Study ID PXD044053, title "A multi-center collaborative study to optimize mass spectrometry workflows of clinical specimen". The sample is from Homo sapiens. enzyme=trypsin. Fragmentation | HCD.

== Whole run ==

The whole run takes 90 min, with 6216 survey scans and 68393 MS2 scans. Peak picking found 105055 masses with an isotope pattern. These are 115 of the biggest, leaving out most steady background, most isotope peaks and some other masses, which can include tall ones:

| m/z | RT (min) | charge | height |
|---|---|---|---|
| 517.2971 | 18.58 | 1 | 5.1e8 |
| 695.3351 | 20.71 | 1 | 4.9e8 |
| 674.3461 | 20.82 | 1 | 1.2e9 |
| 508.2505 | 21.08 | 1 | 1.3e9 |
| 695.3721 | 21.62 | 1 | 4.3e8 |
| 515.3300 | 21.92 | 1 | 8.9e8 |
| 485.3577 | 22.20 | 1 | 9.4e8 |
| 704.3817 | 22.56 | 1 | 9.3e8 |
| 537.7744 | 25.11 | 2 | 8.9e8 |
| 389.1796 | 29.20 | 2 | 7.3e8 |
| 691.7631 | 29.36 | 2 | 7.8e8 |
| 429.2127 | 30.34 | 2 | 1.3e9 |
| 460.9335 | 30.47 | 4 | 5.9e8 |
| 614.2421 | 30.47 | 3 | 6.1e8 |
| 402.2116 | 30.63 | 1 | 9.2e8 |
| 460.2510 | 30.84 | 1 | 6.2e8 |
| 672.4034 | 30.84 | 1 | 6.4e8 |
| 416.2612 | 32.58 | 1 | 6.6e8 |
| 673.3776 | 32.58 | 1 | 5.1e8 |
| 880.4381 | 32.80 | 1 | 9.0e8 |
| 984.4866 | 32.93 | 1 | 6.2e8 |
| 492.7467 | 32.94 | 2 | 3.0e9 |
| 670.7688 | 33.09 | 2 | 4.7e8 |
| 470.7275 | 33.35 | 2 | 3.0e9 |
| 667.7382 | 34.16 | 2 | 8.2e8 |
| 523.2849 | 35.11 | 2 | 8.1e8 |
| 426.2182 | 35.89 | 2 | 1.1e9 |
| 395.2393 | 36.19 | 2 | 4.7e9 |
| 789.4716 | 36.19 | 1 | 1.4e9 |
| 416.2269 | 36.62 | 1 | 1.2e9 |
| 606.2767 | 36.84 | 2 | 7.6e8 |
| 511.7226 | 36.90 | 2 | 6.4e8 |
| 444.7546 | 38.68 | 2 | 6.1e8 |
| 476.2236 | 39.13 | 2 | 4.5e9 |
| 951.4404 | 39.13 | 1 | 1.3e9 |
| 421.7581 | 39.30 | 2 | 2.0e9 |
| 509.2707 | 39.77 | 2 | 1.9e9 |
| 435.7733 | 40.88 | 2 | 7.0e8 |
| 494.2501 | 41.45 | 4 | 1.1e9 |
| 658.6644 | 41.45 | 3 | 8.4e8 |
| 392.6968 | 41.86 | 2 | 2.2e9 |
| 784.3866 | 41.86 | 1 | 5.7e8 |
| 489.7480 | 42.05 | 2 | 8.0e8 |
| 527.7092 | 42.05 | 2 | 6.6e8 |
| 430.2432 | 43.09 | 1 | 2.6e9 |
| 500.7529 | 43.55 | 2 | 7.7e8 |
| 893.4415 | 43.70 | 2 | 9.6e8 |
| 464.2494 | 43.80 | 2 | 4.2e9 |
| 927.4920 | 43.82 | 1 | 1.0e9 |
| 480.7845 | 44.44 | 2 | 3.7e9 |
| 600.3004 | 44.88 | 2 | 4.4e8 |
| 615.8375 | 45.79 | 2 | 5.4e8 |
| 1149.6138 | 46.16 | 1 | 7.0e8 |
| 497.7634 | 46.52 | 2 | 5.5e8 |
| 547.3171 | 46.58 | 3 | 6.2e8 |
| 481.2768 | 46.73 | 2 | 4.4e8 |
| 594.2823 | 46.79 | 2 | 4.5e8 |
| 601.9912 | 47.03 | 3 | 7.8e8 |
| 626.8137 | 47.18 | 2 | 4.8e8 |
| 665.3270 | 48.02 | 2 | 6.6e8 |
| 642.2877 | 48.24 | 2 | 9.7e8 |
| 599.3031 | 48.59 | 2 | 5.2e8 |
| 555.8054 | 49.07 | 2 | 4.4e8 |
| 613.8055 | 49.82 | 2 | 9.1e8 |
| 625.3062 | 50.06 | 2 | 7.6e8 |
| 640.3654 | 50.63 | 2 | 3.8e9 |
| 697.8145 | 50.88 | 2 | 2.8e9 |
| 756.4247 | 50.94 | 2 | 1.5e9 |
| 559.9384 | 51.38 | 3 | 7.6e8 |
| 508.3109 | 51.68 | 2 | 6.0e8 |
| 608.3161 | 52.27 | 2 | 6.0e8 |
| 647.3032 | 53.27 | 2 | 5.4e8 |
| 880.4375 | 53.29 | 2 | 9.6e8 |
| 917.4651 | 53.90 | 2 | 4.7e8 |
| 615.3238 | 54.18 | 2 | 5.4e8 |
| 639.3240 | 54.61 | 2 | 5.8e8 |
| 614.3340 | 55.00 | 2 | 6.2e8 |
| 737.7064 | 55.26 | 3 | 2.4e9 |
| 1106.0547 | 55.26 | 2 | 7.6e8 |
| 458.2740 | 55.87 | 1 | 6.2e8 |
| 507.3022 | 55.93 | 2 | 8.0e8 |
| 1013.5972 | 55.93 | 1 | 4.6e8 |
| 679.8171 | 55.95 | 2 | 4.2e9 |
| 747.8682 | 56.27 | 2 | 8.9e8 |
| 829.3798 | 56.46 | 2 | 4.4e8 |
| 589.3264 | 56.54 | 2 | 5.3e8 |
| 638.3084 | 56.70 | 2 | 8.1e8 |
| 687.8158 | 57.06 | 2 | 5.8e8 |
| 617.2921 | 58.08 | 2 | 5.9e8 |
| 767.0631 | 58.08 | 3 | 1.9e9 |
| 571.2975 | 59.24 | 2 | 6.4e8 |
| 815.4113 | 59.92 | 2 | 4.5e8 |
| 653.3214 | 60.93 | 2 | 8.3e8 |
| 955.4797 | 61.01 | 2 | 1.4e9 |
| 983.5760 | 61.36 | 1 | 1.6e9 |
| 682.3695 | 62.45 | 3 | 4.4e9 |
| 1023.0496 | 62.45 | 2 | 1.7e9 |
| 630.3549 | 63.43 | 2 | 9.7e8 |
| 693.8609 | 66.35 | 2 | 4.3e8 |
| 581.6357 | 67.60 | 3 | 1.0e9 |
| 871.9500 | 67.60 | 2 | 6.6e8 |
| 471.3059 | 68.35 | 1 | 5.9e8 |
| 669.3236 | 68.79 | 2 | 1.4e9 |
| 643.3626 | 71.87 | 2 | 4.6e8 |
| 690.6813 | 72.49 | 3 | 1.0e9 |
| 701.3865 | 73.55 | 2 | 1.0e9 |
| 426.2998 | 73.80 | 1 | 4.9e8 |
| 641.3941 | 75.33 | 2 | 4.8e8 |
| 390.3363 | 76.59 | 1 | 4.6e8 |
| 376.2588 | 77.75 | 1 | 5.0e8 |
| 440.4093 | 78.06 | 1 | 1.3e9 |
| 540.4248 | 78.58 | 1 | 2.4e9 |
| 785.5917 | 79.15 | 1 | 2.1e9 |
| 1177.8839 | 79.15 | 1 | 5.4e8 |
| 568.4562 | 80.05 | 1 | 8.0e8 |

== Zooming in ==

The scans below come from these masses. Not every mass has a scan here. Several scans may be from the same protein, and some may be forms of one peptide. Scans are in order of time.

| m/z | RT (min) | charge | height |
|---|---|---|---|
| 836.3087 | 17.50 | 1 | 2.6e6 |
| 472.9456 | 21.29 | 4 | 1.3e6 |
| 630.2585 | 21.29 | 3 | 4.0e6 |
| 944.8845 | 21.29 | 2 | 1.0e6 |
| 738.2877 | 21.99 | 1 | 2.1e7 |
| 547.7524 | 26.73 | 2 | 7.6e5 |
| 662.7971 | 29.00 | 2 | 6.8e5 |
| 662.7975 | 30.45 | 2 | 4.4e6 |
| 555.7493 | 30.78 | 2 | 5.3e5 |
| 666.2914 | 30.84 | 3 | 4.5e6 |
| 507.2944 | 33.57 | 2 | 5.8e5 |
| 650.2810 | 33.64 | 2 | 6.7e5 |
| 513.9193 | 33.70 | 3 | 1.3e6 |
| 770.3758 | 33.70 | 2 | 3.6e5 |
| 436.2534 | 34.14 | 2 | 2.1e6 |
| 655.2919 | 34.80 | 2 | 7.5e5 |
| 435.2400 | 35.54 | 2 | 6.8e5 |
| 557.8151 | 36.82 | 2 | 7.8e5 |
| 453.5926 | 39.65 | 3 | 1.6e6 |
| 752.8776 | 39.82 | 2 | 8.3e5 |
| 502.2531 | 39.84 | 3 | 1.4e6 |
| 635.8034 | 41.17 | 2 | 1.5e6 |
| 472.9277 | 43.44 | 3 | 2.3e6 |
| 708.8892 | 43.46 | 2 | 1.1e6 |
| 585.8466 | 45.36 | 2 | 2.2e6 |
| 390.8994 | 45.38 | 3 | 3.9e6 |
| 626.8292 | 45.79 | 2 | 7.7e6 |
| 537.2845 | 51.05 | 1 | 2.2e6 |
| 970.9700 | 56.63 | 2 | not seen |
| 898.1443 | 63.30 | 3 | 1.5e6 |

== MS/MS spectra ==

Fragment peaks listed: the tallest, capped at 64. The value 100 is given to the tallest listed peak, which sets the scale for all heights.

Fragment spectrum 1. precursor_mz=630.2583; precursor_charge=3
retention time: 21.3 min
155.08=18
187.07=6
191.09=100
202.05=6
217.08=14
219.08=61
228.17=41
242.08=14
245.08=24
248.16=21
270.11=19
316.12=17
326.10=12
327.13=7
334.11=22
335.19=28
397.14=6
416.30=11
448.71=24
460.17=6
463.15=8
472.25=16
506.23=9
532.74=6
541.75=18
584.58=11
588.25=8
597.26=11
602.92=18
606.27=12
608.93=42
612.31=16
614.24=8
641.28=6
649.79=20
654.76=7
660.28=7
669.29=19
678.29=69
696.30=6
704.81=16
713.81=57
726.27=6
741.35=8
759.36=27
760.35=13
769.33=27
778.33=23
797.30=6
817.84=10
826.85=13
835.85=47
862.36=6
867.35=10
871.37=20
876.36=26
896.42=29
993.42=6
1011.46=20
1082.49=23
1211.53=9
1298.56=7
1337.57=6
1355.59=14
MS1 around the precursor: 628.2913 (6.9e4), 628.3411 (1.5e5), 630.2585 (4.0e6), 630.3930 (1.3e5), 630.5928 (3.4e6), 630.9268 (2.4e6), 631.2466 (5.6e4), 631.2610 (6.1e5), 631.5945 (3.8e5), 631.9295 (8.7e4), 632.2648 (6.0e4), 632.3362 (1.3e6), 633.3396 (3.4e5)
Sequence: M[Oxidation]ADEAGSEADHEGTHSTK, firm
Ion assignments: y2 (248.16); y3 (335.19); y4 (472.25); y7 (759.36); y8 (896.42); y8^2 (448.71); y9 (1011.46); y9^2 (506.23); y10 (1082.49); y10^2 (541.75); y11 (1211.53); y11^2 (606.27); y12 (1298.56); y12^2 (649.79); y13 (1355.59); y13^2 (678.29); y14^2 (713.81); y15^2 (778.33); y16^2 (835.85); y17^2 (871.37); b2 (219.08); b3 (334.11); b4 (463.15); y6-H2O (612.31); y7-H2O (741.35); y10-H2O^2 (532.74); y11-H2O^2 (597.26); y13-H2O (1337.57); y13-H2O^2 (669.29); y14-H2O^2 (704.81); y15-H2O^2 (769.33); y16-H2O^2 (826.85); y17-H2O^2 (862.36); b2-CH4SO (155.08); b3-CH4SO (270.11); b7-CH4SO (614.24); a2 (191.09); precursor-CH4SO^3 (608.93); internal-AD (187.07); internal-SE (217.08); internal-DE (245.08); internal-ADE (316.12)

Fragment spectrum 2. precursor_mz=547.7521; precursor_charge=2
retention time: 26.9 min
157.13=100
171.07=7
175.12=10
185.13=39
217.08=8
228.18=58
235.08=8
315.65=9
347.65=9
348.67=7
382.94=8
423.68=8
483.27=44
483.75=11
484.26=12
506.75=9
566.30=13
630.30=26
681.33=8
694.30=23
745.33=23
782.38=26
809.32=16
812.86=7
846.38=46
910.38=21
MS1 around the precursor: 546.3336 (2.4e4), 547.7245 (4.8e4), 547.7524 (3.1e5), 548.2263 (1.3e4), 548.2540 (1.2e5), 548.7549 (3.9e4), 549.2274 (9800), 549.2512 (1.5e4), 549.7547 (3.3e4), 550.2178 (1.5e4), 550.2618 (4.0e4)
Sequence: ALTDM[Dioxidation]PQMR, fair; or ALTDMPQM[Dioxidation]R, speculative
The peaks do not settle the modification site.
Ion assignments under the best match: y1 (175.12); y5 (694.30); y5^2 (347.65); y6 (809.32); y7 (910.38); b2 (185.13); a2 (157.13)

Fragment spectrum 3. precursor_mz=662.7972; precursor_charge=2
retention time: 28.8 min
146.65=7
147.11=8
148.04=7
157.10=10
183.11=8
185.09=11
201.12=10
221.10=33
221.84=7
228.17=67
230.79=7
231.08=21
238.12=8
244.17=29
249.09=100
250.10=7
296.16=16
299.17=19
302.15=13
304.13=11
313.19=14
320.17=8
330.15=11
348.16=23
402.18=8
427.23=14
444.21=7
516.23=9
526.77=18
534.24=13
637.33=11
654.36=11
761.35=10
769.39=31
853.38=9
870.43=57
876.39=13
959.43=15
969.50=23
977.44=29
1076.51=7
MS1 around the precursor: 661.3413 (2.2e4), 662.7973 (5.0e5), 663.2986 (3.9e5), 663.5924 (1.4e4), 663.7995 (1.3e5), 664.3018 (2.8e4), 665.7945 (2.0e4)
Sequence: M[Oxidation]TVTDQVNC[Carbamidomethyl]P[Oxidation]K, tentative
Ion assignments: y1 (147.11); y4 (534.24); y6 (761.35); y7 (876.39); y8 (977.44); y9 (1076.51); b2 (249.09); b3 (348.16); y3-H2O (402.18); y8-H2O (959.43); b2-CH4SO (185.09); b2-H2O (231.08); b3-H2O (330.15); a2 (221.10); a3 (320.17); internal-VTDQ (444.21)

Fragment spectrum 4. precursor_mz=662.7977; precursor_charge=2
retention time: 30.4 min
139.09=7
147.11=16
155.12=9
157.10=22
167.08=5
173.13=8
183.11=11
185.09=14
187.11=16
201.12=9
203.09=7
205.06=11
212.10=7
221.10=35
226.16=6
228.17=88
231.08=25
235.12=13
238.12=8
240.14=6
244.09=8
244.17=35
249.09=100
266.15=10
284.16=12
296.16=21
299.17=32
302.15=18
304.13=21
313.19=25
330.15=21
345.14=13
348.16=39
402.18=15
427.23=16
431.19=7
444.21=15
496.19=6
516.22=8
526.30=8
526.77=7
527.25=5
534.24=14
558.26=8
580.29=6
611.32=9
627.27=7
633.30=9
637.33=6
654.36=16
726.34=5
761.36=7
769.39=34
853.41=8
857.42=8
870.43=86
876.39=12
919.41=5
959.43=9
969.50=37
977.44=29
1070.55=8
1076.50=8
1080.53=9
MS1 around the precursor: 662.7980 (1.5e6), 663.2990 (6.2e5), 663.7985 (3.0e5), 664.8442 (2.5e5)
Sequence: no confident match

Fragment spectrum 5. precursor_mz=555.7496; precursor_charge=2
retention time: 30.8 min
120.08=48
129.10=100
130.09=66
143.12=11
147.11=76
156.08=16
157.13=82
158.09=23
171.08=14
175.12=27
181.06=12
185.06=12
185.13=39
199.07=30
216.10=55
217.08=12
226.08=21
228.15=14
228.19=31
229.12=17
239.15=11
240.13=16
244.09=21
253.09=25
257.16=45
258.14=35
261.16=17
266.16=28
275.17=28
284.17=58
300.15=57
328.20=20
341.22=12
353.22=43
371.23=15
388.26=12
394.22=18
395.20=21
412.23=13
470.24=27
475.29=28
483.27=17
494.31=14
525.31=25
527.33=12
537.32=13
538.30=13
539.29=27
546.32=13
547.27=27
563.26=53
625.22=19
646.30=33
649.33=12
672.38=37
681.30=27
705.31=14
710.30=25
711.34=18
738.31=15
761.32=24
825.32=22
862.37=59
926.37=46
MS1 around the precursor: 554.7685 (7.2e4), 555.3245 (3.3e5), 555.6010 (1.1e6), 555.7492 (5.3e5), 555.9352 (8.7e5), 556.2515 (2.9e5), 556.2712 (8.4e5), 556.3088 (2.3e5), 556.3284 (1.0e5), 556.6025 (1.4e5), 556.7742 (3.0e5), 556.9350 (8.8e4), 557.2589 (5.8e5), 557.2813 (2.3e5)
Sequence: ALTDM[Dioxidation]PQM[Oxidation]R, fair; or ALTDM[Dioxidation]P[Oxidation]QMR, speculative
The peaks do not settle the modification site.
Ion assignments under the best match: y1 (175.12); y4 (547.27); y5 (710.30); y6 (825.32); y7 (926.37); b2 (185.13); y1-NH3 (158.09); y4-CH4SO (483.27); y5-CH4SO (646.30); y6-CH4SO (761.32); y7-CH4SO (862.37); a2 (157.13)

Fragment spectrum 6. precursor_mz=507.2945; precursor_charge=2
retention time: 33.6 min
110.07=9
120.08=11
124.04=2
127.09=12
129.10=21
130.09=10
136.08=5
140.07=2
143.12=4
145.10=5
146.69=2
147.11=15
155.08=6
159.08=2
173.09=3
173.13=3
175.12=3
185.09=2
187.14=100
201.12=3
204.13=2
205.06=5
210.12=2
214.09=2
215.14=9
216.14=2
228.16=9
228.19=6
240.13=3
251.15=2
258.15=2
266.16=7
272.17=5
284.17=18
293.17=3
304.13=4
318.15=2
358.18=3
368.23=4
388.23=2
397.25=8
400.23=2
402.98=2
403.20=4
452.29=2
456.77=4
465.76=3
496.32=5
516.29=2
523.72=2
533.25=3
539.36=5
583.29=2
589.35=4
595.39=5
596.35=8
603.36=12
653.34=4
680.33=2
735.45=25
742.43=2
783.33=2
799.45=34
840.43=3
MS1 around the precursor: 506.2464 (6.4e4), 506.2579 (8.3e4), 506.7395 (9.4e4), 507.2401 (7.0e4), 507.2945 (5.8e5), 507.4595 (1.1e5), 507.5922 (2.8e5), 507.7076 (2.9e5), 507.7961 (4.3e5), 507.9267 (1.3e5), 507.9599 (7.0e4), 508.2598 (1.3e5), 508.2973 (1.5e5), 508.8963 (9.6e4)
Sequence: TIGM[Oxidation]VVIHK, firm
Ion assignments: y1 (147.11); y2 (284.17); y3 (397.25); y4 (496.32); y5 (595.39); y6 (742.43); y7 (799.45); y7^2 (400.23); y8^2 (456.77); b2 (215.14); y1-H2O (129.10); y1-NH3 (130.09); y2-H2O (266.16); y7-CH4SO (735.45); y7-CH4SO^2 (368.23); a2 (187.14); internal-GM[Oxidation] (205.06); internal-IH (251.15); internal-GM[Oxidation]V (304.13); internal-IGM[Oxidation] (318.15); internal-GM[Oxidation]VV (403.20); H immonium (110.07)

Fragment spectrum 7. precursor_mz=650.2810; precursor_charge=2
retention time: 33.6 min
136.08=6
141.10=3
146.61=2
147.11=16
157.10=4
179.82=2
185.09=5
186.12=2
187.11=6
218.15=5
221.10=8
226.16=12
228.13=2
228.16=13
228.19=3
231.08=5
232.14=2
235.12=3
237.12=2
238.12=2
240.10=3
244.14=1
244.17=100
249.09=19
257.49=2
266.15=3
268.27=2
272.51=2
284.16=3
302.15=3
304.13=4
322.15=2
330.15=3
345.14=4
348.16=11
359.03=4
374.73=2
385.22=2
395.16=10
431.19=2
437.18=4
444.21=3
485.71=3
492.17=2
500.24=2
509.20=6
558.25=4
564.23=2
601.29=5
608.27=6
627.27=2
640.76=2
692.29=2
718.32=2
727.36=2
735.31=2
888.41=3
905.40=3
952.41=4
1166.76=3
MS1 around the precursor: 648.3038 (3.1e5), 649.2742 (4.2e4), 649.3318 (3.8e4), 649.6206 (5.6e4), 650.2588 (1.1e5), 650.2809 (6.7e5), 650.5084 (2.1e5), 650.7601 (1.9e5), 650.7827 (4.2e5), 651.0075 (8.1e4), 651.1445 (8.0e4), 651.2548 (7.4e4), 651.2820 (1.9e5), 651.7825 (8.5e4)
Sequence: M[Oxidation]TVTDQVNC[Trioxidation]PK, good
Ion assignments: y1 (147.11); y2 (244.17); y3 (395.16); y4 (509.20); y5 (608.27); y8 (952.41); b2 (249.09); b3 (348.16); b5 (564.23); b6 (692.29); b8 (905.40); y2-H2O (226.16); y4-NH3 (492.17); b2-CH4SO (185.09); b2-H2O (231.08); b3-CH4SO (284.16); b3-H2O (330.15); b4-H2O (431.19); b5-CH4SO (500.24); b7-CH4SO (727.36); a2 (221.10); internal-QV (228.13); internal-TDQ (345.14); internal-VTDQ (444.21)

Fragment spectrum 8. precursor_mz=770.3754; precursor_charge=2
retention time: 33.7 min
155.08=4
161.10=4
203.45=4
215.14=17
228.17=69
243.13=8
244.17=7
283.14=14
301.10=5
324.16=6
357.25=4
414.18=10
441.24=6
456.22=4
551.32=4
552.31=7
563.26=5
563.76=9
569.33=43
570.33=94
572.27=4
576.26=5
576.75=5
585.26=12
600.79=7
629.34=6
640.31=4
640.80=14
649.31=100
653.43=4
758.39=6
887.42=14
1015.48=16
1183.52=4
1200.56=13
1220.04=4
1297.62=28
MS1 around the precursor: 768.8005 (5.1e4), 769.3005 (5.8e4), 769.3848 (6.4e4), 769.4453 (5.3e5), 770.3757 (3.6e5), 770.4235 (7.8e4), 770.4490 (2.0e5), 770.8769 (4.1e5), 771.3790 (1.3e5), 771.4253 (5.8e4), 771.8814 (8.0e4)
Sequence: LEPGQQEEYYRK, firm
Ion assignments: y4 (629.34); y5 (758.39); y6 (887.42); y7 (1015.48); y8^2 (572.27); y9 (1200.56); y9^2 (600.79); y10 (1297.62); y10^2 (649.31); b2 (243.13); y8-H2O^2 (563.26); y8-NH3^2 (563.76); y9-NH3 (1183.52); y10-H2O^2 (640.31); y10-NH3^2 (640.80); a2 (215.14); internal-PG (155.08); internal-PGQ (283.14)

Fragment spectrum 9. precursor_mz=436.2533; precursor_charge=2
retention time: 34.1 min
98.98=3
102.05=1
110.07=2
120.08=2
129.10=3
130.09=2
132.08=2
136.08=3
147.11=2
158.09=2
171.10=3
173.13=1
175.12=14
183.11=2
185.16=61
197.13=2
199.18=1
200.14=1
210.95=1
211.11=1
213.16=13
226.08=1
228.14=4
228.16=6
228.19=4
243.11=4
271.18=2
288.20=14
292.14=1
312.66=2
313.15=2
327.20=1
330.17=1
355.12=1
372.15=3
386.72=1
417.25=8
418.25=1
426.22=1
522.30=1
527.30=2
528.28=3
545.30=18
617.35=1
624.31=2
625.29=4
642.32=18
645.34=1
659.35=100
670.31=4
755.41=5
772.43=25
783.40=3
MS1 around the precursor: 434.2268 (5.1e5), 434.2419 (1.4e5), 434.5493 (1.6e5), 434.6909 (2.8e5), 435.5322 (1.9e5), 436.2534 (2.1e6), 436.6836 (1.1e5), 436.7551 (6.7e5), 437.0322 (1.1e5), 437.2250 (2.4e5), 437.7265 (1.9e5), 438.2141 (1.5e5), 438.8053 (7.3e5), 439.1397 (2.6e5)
Sequence: VLNQELR, firm
Ion assignments: y1 (175.12); y2 (288.20); y3 (417.25); y4 (545.30); y5 (659.35); y5^2 (330.17); y6 (772.43); y6^2 (386.72); b2 (213.16); b3 (327.20); y1-NH3 (158.09); y2-NH3 (271.18); y4-H2O (527.30); y4-NH3 (528.28); y5-NH3 (642.32); y6-NH3 (755.41); a2 (185.16); internal-LN-CO (200.14); internal-LN (228.14); internal-NQ (243.11); internal-NQE (372.15); E immonium (102.05)

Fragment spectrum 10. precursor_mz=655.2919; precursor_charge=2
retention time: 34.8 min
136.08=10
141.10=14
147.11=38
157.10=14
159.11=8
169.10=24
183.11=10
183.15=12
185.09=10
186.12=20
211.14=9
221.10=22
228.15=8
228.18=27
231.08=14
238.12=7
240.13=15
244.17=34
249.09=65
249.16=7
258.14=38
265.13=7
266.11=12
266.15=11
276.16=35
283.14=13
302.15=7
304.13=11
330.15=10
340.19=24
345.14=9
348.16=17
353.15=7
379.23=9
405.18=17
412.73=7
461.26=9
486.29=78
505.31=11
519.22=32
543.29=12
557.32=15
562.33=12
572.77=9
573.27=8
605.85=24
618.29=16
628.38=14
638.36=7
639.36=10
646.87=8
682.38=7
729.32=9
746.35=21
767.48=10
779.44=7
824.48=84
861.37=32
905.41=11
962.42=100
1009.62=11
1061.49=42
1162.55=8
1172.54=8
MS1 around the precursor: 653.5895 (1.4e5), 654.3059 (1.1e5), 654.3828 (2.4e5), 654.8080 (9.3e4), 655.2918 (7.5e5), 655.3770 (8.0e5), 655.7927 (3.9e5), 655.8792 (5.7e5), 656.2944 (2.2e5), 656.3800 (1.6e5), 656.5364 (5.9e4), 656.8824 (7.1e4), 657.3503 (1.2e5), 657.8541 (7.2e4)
Against scan 7, this peptide measures about 10.02 Da heavier. Shared peaks include scan 7's b2, b3, y1 and y2. Shifted by that mass: that scan's y4 to 519.22, y5 to 618.29, y8 to 962.42.
Sequence: M[Oxidation]TVTDQVN[Deamidated]C[Carbamidomethyl]PK, good
Ion assignments: y1 (147.11); y2 (244.17); y4 (519.22); y5 (618.29); y6 (746.35); y7 (861.37); y8 (962.42); y9 (1061.49); b2 (249.09); b3 (348.16); y6-NH3 (729.32); y10-H2O^2 (572.77); b2-CH4SO (185.09); b2-H2O (231.08); b3-H2O (330.15); a2 (221.10); internal-TDQ (345.14)

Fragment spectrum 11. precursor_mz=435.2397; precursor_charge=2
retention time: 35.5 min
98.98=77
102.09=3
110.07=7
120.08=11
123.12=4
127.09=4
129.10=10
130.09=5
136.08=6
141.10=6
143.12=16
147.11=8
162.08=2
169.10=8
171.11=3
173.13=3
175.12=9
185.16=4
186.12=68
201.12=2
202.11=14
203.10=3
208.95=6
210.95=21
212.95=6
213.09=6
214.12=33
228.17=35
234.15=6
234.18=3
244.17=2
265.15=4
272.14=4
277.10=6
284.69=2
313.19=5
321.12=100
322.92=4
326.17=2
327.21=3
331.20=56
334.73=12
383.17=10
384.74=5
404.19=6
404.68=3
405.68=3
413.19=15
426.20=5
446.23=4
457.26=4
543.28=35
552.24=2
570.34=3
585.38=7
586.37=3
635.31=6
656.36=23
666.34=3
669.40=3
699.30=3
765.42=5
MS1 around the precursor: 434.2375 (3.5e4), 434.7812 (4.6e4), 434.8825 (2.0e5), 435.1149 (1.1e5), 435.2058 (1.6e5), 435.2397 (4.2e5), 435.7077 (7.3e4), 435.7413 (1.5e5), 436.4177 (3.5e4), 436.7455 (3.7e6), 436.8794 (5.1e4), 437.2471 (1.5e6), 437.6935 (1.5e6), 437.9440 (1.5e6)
Sequence: NVIPDPSK, firm
Ion assignments: y1 (147.11); y2 (234.15); y3 (331.20); y4 (446.23); y5 (543.28); y5^2 (272.14); y6 (656.36); b2 (214.12); b3 (327.21); y1-H2O (129.10); y1-NH3 (130.09); y3-H2O (313.19); a2 (186.12); internal-IPD (326.17)

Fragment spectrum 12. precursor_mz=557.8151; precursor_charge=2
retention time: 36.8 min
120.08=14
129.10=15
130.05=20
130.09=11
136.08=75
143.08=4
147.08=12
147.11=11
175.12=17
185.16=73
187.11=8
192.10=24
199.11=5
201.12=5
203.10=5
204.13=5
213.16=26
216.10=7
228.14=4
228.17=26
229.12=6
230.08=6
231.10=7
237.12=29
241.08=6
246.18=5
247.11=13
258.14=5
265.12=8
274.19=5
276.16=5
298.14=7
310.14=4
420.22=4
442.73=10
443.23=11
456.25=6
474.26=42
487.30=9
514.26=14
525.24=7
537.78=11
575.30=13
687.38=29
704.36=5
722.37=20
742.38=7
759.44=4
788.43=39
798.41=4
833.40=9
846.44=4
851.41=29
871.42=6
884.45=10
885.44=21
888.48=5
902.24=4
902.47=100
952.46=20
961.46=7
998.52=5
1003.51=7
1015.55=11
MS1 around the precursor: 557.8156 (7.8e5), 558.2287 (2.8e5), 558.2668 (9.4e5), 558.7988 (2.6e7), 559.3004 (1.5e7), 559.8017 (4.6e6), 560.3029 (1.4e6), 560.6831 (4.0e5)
Sequence: VLNTEANVVR, firm
Ion assignments: y1 (175.12); y2 (274.19); y4 (487.30); y6 (687.38); y7 (788.43); y8 (902.47); y9 (1015.55); b2 (213.16); b7 (742.38); y8-NH3 (885.44); y8-H2O^2 (442.73); y8-NH3^2 (443.23); y9-NH3 (998.52); a2 (185.16)

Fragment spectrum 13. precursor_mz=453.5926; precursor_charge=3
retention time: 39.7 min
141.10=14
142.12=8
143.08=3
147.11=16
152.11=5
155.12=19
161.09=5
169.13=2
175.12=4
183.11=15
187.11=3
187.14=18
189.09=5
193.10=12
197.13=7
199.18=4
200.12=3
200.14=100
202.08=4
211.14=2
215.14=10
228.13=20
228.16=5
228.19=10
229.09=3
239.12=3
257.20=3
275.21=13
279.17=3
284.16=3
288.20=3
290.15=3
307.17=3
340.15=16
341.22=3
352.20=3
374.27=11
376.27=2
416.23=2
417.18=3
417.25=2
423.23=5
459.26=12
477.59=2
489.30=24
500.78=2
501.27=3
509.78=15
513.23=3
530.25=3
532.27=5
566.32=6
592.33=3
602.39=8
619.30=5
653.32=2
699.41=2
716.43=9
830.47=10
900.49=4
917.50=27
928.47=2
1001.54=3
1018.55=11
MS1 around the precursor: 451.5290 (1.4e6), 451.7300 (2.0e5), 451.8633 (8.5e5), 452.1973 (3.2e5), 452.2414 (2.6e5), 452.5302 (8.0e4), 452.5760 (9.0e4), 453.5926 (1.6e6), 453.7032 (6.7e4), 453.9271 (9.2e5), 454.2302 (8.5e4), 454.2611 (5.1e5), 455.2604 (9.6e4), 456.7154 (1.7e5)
Sequence: NILTSNNIDVKK, firm
Ion assignments: y1 (147.11); y2 (275.21); y3 (374.27); y4 (489.30); y5 (602.39); y6 (716.43); y7 (830.47); y8 (917.50); y8^2 (459.26); y9 (1018.55); y9^2 (509.78); y10^2 (566.32); b2 (228.13); b3 (341.22); y2-H2O (257.20); y8-NH3 (900.49); y9-NH3^2 (501.27); a2 (200.14); internal-TS-CO (161.09); internal-LT-CO (187.14); internal-TS (189.09); internal-LT-H2O (197.13); internal-SN (202.08); internal-LT (215.14); internal-NN (229.09)

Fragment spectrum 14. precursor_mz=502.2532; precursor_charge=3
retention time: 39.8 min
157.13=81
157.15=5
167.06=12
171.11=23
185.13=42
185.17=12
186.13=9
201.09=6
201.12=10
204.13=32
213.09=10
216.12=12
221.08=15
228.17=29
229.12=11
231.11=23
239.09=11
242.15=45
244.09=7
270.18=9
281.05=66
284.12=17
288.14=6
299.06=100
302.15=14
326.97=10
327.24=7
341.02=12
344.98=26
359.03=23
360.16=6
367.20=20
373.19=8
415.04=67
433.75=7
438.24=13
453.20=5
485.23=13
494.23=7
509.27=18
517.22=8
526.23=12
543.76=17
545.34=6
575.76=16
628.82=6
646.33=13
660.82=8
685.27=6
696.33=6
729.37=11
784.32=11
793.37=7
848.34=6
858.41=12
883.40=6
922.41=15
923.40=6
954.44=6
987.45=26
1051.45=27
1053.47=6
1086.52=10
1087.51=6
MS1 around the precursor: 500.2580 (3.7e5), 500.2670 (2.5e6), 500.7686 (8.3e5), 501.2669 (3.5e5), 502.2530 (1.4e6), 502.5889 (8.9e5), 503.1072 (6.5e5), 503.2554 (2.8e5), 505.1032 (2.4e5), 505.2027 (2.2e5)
Sequence: LAGLVEEM[Oxidation]HAAYGK, firm
Ion assignments: y2 (204.13); y3 (367.20); y4 (438.24); y5 (509.27); y6 (646.33); y7 (793.37); y8 (922.41); y9 (1051.45); y9^2 (526.23); y10^2 (575.76); y12^2 (660.82); y13^2 (696.33); b2 (185.13); b3 (242.15); y2-H2O (186.13); y7-CH4SO (729.37); y8-CH4SO (858.41); y9-CH4SO (987.45); y9-CH4SO^2 (494.23); y9-H2O^2 (517.22); y10-CH4SO (1086.52); y10-CH4SO^2 (543.76); y12-CH4SO^2 (628.82); a2 (157.13); internal-GLV (270.18)

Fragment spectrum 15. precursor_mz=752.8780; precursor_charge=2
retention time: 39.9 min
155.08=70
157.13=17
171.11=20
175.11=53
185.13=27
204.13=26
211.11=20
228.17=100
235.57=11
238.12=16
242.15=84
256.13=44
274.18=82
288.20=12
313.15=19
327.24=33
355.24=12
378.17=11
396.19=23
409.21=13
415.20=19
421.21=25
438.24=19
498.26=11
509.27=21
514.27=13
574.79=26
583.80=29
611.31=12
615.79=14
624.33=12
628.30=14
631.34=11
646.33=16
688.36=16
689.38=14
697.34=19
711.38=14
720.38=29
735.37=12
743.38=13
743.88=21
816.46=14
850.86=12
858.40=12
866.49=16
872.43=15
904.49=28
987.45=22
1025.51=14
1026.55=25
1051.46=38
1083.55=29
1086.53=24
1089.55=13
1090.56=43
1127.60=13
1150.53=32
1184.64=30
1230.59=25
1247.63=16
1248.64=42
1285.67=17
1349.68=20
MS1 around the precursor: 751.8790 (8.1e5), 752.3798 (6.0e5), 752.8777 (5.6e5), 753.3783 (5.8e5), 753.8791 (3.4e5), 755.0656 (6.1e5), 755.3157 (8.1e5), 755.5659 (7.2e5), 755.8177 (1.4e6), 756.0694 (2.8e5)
Same neutral mass as scan 14, at another charge and at about the same time. Recurring here: scan 14's b2, b3, y2, y4, y5, y6 and y9.
Sequence: LAGLVEEM[Oxidation]HAAYGK, firm
Ion assignments: y2 (204.13); y4 (438.24); y5 (509.27); y6 (646.33); y9 (1051.46); y10 (1150.53); b2 (185.13); b3 (242.15); b4 (355.24); y4-NH3 (421.21); a2 (157.13); a4 (327.24); precursor-H2O^2 (743.88)

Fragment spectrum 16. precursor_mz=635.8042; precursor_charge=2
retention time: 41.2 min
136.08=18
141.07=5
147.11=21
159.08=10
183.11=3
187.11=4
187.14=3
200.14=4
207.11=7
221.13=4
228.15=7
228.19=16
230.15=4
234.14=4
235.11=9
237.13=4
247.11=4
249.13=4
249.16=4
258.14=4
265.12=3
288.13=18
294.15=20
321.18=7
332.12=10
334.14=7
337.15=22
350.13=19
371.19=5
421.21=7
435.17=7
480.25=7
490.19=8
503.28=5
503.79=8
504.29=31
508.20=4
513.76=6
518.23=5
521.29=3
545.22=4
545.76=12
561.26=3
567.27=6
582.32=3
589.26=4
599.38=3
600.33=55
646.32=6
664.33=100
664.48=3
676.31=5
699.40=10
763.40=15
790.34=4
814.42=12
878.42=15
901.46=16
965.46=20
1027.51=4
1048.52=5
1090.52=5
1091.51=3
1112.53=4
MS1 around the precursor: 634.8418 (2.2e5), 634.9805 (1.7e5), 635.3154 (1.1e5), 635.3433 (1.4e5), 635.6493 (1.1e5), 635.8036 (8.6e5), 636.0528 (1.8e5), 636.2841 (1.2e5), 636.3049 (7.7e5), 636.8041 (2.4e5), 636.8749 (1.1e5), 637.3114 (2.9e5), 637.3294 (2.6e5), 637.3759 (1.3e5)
Sequence: GTFSDVPSSVM[Oxidation]K, firm
Ion assignments: y1 (147.11); y2 (294.15); y4 (480.25); y5 (567.27); y6 (664.33); y7 (763.40); y8 (878.42); y9 (965.46); y10 (1112.53); b2 (159.08); b5 (508.20); y2-CH4SO (230.15); y5-CH4SO (503.28); y6-CH4SO (600.33); y6-H2O (646.32); y7-CH4SO (699.40); y9-CH4SO (901.46); y10-CH4SO (1048.52); b2-H2O (141.07); b3-H2O (288.13); b5-H2O (490.19); b6-H2O (589.26); internal-FSD-H2O (332.12); internal-SVM[Oxidation] (334.14); internal-FSD (350.13); internal-VPSS (371.19); internal-PSSVM[Oxidation] (518.23)

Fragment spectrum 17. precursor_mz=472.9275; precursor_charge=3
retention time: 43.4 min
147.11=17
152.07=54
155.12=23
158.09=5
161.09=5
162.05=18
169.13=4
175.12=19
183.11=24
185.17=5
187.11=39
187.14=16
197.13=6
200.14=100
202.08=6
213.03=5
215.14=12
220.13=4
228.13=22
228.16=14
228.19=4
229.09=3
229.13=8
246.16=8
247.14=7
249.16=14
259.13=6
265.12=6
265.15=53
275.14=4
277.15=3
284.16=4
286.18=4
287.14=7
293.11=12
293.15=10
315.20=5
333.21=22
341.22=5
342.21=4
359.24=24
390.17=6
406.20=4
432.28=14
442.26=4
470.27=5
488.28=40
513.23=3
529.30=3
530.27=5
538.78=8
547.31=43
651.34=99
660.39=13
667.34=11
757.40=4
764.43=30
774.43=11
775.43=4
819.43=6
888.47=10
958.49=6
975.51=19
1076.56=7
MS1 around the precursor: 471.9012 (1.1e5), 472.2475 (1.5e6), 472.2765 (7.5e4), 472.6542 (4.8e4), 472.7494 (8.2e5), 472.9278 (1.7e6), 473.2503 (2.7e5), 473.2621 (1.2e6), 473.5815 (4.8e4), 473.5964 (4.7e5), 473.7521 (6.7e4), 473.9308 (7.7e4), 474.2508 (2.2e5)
Compared with scan 13, this peptide measures about 58.00 Da heavier. Recurring here: that scan's b2, b3 and y1. Shifted by that mass: that scan's y2 to 333.21, y3 to 432.28, y4 to 547.31, y5 to 660.39, y6 to 774.43.
Sequence: NILTSNNIDVK[Carboxymethyl]K, fair
Ion assignments: y1 (147.11); y2 (333.21); y3 (432.28); y4 (547.31); y5 (660.39); y6 (774.43); y7 (888.47); y8 (975.51); y9 (1076.56); y9^2 (538.78); b2 (228.13); b3 (341.22); b4 (442.26); b5 (529.30); b7 (757.40); y2-H2O (315.20); y4-H2O^2 (265.15); y8-NH3 (958.49); y9-NH3^2 (530.27); a2 (200.14)

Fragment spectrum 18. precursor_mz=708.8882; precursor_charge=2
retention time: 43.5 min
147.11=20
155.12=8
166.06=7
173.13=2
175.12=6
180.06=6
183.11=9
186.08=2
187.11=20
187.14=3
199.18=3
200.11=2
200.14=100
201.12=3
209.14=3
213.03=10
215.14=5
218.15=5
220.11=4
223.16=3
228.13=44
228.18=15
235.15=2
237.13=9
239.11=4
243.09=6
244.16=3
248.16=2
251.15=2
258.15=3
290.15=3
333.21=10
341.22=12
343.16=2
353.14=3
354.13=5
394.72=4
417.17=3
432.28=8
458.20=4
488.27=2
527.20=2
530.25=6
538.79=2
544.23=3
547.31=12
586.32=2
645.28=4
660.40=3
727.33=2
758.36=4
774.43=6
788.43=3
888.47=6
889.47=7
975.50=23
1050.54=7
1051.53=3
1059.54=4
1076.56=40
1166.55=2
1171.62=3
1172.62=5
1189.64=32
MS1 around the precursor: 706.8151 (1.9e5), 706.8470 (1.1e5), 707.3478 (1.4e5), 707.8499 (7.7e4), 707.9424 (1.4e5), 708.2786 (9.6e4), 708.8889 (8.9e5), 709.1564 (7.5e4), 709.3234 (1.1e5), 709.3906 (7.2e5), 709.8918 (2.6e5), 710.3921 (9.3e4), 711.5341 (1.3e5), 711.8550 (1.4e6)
Relative to scan 13, this peptide measures about 58.01 Da heavier. The peaks in common include scan 13's b2, b3 and y1. Moved by the same mass: that scan's y2 to 333.21, y3 to 432.28, y4 to 547.31, y5 to 660.40, y6 to 774.43.
Sequence: NILTSNNIDVK[Carboxymethyl]K, fair
Ion assignments: y1 (147.11); y2 (333.21); y3 (432.28); y4 (547.31); y5 (660.40); y6 (774.43); y7 (888.47); y8 (975.50); y9 (1076.56); y9^2 (538.79); y10 (1189.64); b2 (228.13); b3 (341.22); y10-H2O (1171.62); y10-NH3 (1172.62); y10-H2O^2 (586.32); a2 (200.14); internal-LT-CO (187.14); internal-LT (215.14); internal-NID (343.16); internal-TSNN (417.17)

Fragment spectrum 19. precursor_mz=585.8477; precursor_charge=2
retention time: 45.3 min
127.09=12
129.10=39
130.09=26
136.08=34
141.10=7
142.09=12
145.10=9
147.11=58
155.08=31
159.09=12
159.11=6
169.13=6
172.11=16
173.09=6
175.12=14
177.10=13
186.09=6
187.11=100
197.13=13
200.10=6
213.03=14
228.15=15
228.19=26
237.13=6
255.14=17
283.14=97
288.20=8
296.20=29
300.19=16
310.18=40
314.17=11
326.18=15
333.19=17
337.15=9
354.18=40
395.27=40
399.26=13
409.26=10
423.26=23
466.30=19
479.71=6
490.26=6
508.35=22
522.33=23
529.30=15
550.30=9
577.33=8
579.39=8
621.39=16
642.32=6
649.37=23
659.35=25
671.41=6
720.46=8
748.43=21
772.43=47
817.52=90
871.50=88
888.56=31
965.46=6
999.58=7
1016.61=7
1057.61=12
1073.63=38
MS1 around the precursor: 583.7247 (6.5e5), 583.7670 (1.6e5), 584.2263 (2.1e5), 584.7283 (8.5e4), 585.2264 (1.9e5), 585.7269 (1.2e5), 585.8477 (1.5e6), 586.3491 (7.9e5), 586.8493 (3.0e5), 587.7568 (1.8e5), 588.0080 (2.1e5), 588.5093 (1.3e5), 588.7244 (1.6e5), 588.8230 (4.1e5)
Against scan 9, this peptide measures about 299.19 Da heavier. The peaks in common include that scan's y1, y2, y5 and y6.
Sequence: IK[Carboxymethyl]VLNQELR, fair
Ion assignments: y1 (175.12); y2 (288.20); y5 (659.35); y6 (772.43); y7 (871.50); y8^2 (529.30); b2 (300.19); b3 (399.26); y5-NH3 (642.32); precursor-NH3^2 (577.33)

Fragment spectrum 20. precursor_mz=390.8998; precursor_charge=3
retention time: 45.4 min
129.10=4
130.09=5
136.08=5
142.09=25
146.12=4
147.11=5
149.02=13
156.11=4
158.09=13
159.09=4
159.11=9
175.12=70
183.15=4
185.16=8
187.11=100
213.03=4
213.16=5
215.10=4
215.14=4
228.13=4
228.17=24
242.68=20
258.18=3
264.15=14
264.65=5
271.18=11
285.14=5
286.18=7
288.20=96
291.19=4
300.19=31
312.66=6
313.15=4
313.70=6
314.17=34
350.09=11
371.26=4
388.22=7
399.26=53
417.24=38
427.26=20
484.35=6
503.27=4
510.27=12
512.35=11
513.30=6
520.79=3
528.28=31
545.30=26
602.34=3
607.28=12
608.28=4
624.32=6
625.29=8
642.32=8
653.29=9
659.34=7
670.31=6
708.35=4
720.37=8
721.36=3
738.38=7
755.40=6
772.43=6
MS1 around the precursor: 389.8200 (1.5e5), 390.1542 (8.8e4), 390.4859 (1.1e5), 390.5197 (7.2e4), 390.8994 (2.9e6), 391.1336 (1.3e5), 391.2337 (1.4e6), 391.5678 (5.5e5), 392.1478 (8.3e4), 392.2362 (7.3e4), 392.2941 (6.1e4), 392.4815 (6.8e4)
Against scan 9, this peptide measures about 299.19 Da heavier. Recurring here: scan 9's y1, y2, y3, y4, y5 and y6. Shifted by that mass: that scan's b2 to 512.35 (b4 here).
Sequence: IK[Carboxymethyl]VLNQELR, fair
Ion assignments: y1 (175.12); y2 (288.20); y3 (417.24); y4 (545.30); y5 (659.34); y6 (772.43); b2 (300.19); b3 (399.26); b4 (512.35); b5^2 (313.70); y1-NH3 (158.09); y2-NH3 (271.18); y4-NH3 (528.28); y4-H2O^2 (264.15); y4-NH3^2 (264.65); y5-NH3 (642.32); y6-NH3 (755.40); y8-NH3^2 (520.79); b2-NH3^2 (142.09); a3 (371.26); a4 (484.35); internal-VL-CO (185.16); internal-VL (213.16); internal-LN (228.13); internal-K[Carboxymethyl]V-CO (258.18); internal-K[Carboxymethyl]V (286.18); internal-K[Carboxymethyl]VLN (513.30)

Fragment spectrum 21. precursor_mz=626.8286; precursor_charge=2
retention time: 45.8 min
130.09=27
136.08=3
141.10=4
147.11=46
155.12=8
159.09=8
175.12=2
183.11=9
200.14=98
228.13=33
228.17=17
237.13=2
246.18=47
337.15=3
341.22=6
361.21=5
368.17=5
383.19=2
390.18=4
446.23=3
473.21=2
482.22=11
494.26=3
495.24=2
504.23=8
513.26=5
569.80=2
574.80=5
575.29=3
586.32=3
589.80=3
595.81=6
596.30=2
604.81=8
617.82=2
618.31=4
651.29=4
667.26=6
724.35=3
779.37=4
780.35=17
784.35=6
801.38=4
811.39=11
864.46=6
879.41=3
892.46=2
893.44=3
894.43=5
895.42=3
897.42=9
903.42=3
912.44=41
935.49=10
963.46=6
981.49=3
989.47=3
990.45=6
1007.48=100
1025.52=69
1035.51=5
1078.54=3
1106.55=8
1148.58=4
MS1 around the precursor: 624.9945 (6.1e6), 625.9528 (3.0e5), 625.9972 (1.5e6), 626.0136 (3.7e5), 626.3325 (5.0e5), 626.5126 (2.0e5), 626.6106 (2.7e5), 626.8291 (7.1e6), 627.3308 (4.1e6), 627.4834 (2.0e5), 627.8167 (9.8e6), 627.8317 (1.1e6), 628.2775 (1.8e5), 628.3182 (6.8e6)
Sequence: no reliable match

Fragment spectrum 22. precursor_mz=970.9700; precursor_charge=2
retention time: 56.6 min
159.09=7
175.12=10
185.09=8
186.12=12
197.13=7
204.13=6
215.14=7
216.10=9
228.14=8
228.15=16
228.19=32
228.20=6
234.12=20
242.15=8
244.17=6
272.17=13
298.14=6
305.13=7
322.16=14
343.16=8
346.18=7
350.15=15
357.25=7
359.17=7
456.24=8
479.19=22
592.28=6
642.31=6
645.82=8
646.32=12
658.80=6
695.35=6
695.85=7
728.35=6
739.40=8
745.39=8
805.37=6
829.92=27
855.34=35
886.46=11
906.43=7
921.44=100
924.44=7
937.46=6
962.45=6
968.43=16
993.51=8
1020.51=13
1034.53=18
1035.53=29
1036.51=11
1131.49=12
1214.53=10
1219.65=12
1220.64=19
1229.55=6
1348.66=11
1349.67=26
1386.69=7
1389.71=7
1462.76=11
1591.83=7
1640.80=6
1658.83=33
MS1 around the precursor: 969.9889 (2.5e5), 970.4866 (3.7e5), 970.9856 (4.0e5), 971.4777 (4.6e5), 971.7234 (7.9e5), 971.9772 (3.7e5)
Sequence: WYEIEK[Carboxymethyl]IPTTFENGR, fair
Ion assignments: y1 (175.12); y3 (346.18); y8 (921.44); y9 (1034.53); y10 (1220.64); y11 (1349.67); y12 (1462.76); b2 (350.15); b3 (479.19); b4 (592.28); b7 (1020.51); a2 (322.16); W immonium (159.09)

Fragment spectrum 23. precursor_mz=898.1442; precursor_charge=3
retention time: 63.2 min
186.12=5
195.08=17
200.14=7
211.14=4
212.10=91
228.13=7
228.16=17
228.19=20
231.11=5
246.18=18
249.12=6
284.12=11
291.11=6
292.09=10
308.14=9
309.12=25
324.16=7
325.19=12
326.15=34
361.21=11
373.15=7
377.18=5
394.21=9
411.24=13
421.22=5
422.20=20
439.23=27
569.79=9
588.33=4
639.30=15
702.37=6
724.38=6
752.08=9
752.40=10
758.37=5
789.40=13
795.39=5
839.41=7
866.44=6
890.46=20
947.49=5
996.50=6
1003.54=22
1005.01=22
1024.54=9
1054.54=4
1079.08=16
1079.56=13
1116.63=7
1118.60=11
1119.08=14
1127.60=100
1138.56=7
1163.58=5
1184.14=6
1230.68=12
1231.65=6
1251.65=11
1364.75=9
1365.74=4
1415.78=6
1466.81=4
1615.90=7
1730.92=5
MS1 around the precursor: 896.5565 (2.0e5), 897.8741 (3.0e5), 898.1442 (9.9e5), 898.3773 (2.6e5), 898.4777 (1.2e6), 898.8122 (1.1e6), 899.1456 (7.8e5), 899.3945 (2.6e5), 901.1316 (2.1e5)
Sequence: NPNLPPETVDSLK[Carbamidomethyl]NILTSNNIDVK, good
Ion assignments: y2 (246.18); y3 (361.21); y5 (588.33); y6 (702.37); y7 (789.40); y8 (890.46); y9 (1003.54); y10 (1116.63); y11 (1230.68); y12 (1415.78); y14 (1615.90); y15 (1730.92); y19^2 (1079.08); y20^2 (1127.60); y21^2 (1184.14); b2 (212.10); b3 (326.15); b4 (439.23); y20-H2O^2 (1118.60); y20-NH3^2 (1119.08); b2-NH3 (195.08); b3-H2O (308.14); b3-NH3 (309.12); b4-H2O (421.22); b4-NH3 (422.20); a4 (411.24); internal-NL-CO (200.14); internal-LP (211.14); internal-NL (228.13); internal-PPE (324.16); internal-PNL (325.19); internal-PPETVD (639.30)

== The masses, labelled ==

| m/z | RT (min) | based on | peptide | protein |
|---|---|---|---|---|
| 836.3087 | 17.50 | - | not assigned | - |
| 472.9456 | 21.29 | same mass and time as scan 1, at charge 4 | M[Oxidation]ADEAGSEADHEGTHSTK | FGA |
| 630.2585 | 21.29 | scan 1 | M[Oxidation]ADEAGSEADHEGTHSTK | FGA |
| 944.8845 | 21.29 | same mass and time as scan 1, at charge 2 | M[Oxidation]ADEAGSEADHEGTHSTK | FGA |
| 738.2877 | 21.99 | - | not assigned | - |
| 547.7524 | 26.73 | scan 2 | ALTDM[Dioxidation]PQMR (site uncertain) | FGA |
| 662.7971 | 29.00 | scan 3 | M[Oxidation]TVTDQVNC[Carbamidomethyl]P[Oxidation]K (only a guess) | APOD, if the peptide is right |
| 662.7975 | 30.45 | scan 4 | not assigned | - |
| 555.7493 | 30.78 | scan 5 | ALTDM[Dioxidation]PQM[Oxidation]R (uncertain) | FGA, if the peptide is right |
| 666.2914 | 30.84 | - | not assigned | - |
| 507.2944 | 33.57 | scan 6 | TIGM[Oxidation]VVIHK | AGA |
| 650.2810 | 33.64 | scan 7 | M[Oxidation]TVTDQVNC[Trioxidation]PK | APOD |
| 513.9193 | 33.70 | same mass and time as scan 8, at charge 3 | LEPGQQEEYYRK | LCAT |
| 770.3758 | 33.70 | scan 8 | LEPGQQEEYYRK | LCAT |
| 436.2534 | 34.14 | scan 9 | VLNQELR | APOD |
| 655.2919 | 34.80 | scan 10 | M[Oxidation]TVTDQVN[Deamidated]C[Carbamidomethyl]PK | APOD |
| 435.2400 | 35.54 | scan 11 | NVIPDPSK | AGA |
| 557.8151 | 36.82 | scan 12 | VLNTEANVVR | QSOX1 |
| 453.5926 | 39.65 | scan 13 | NILTSNNIDVKK | APOD |
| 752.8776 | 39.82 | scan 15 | LAGLVEEM[Oxidation]HAAYGK | LCAT |
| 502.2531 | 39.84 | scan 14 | LAGLVEEM[Oxidation]HAAYGK | LCAT |
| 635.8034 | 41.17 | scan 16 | GTFSDVPSSVM[Oxidation]K | TNFRSF21 |
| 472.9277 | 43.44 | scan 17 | NILTSNNIDVK[Carboxymethyl]K (uncertain) | APOD, if the peptide is right |
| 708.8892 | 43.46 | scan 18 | NILTSNNIDVK[Carboxymethyl]K (uncertain) | APOD, if the peptide is right |
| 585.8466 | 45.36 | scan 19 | IK[Carboxymethyl]VLNQELR (uncertain) | APOD, if the peptide is right |
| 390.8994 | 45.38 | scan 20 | IK[Carboxymethyl]VLNQELR (uncertain) | APOD, if the peptide is right |
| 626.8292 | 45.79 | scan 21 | not assigned | - |
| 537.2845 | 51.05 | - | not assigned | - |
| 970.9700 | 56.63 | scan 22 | WYEIEK[Carboxymethyl]IPTTFENGR (uncertain) | APOD, if the peptide is right |
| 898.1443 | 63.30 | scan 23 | NPNLPPETVDSLK[Carbamidomethyl]NILTSNNIDVK | APOD |

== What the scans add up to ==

- Scans 1 and 2: 2 peptides of Fibrinogen alpha chain (FGA, P02671). These scans cover residues 250-258 and 603-620 of its 866 residues. Scan 5 may belong here too.
- Scans 6 and 11: 2 peptides of N(4)-(beta-N-acetylglucosaminyl)-L-asparaginase (AGA, P20933). These scans cover residues 170-177 and 206-214 of its 346 residues.
- Scans 7, 9, 10, 13 and 23: 4 peptides of Apolipoprotein D (APOD, P05090). These scans cover residues 76-82 and 152-187 of its 189 residues. Scans 3, 17, 18, 19, 20 and 22 may belong here too.
- Scans 8, 14 and 15: 2 peptides of Phosphatidylcholine-sterol acyltransferase (LCAT, P04180). These scans cover residues 172-197 of its 440 residues.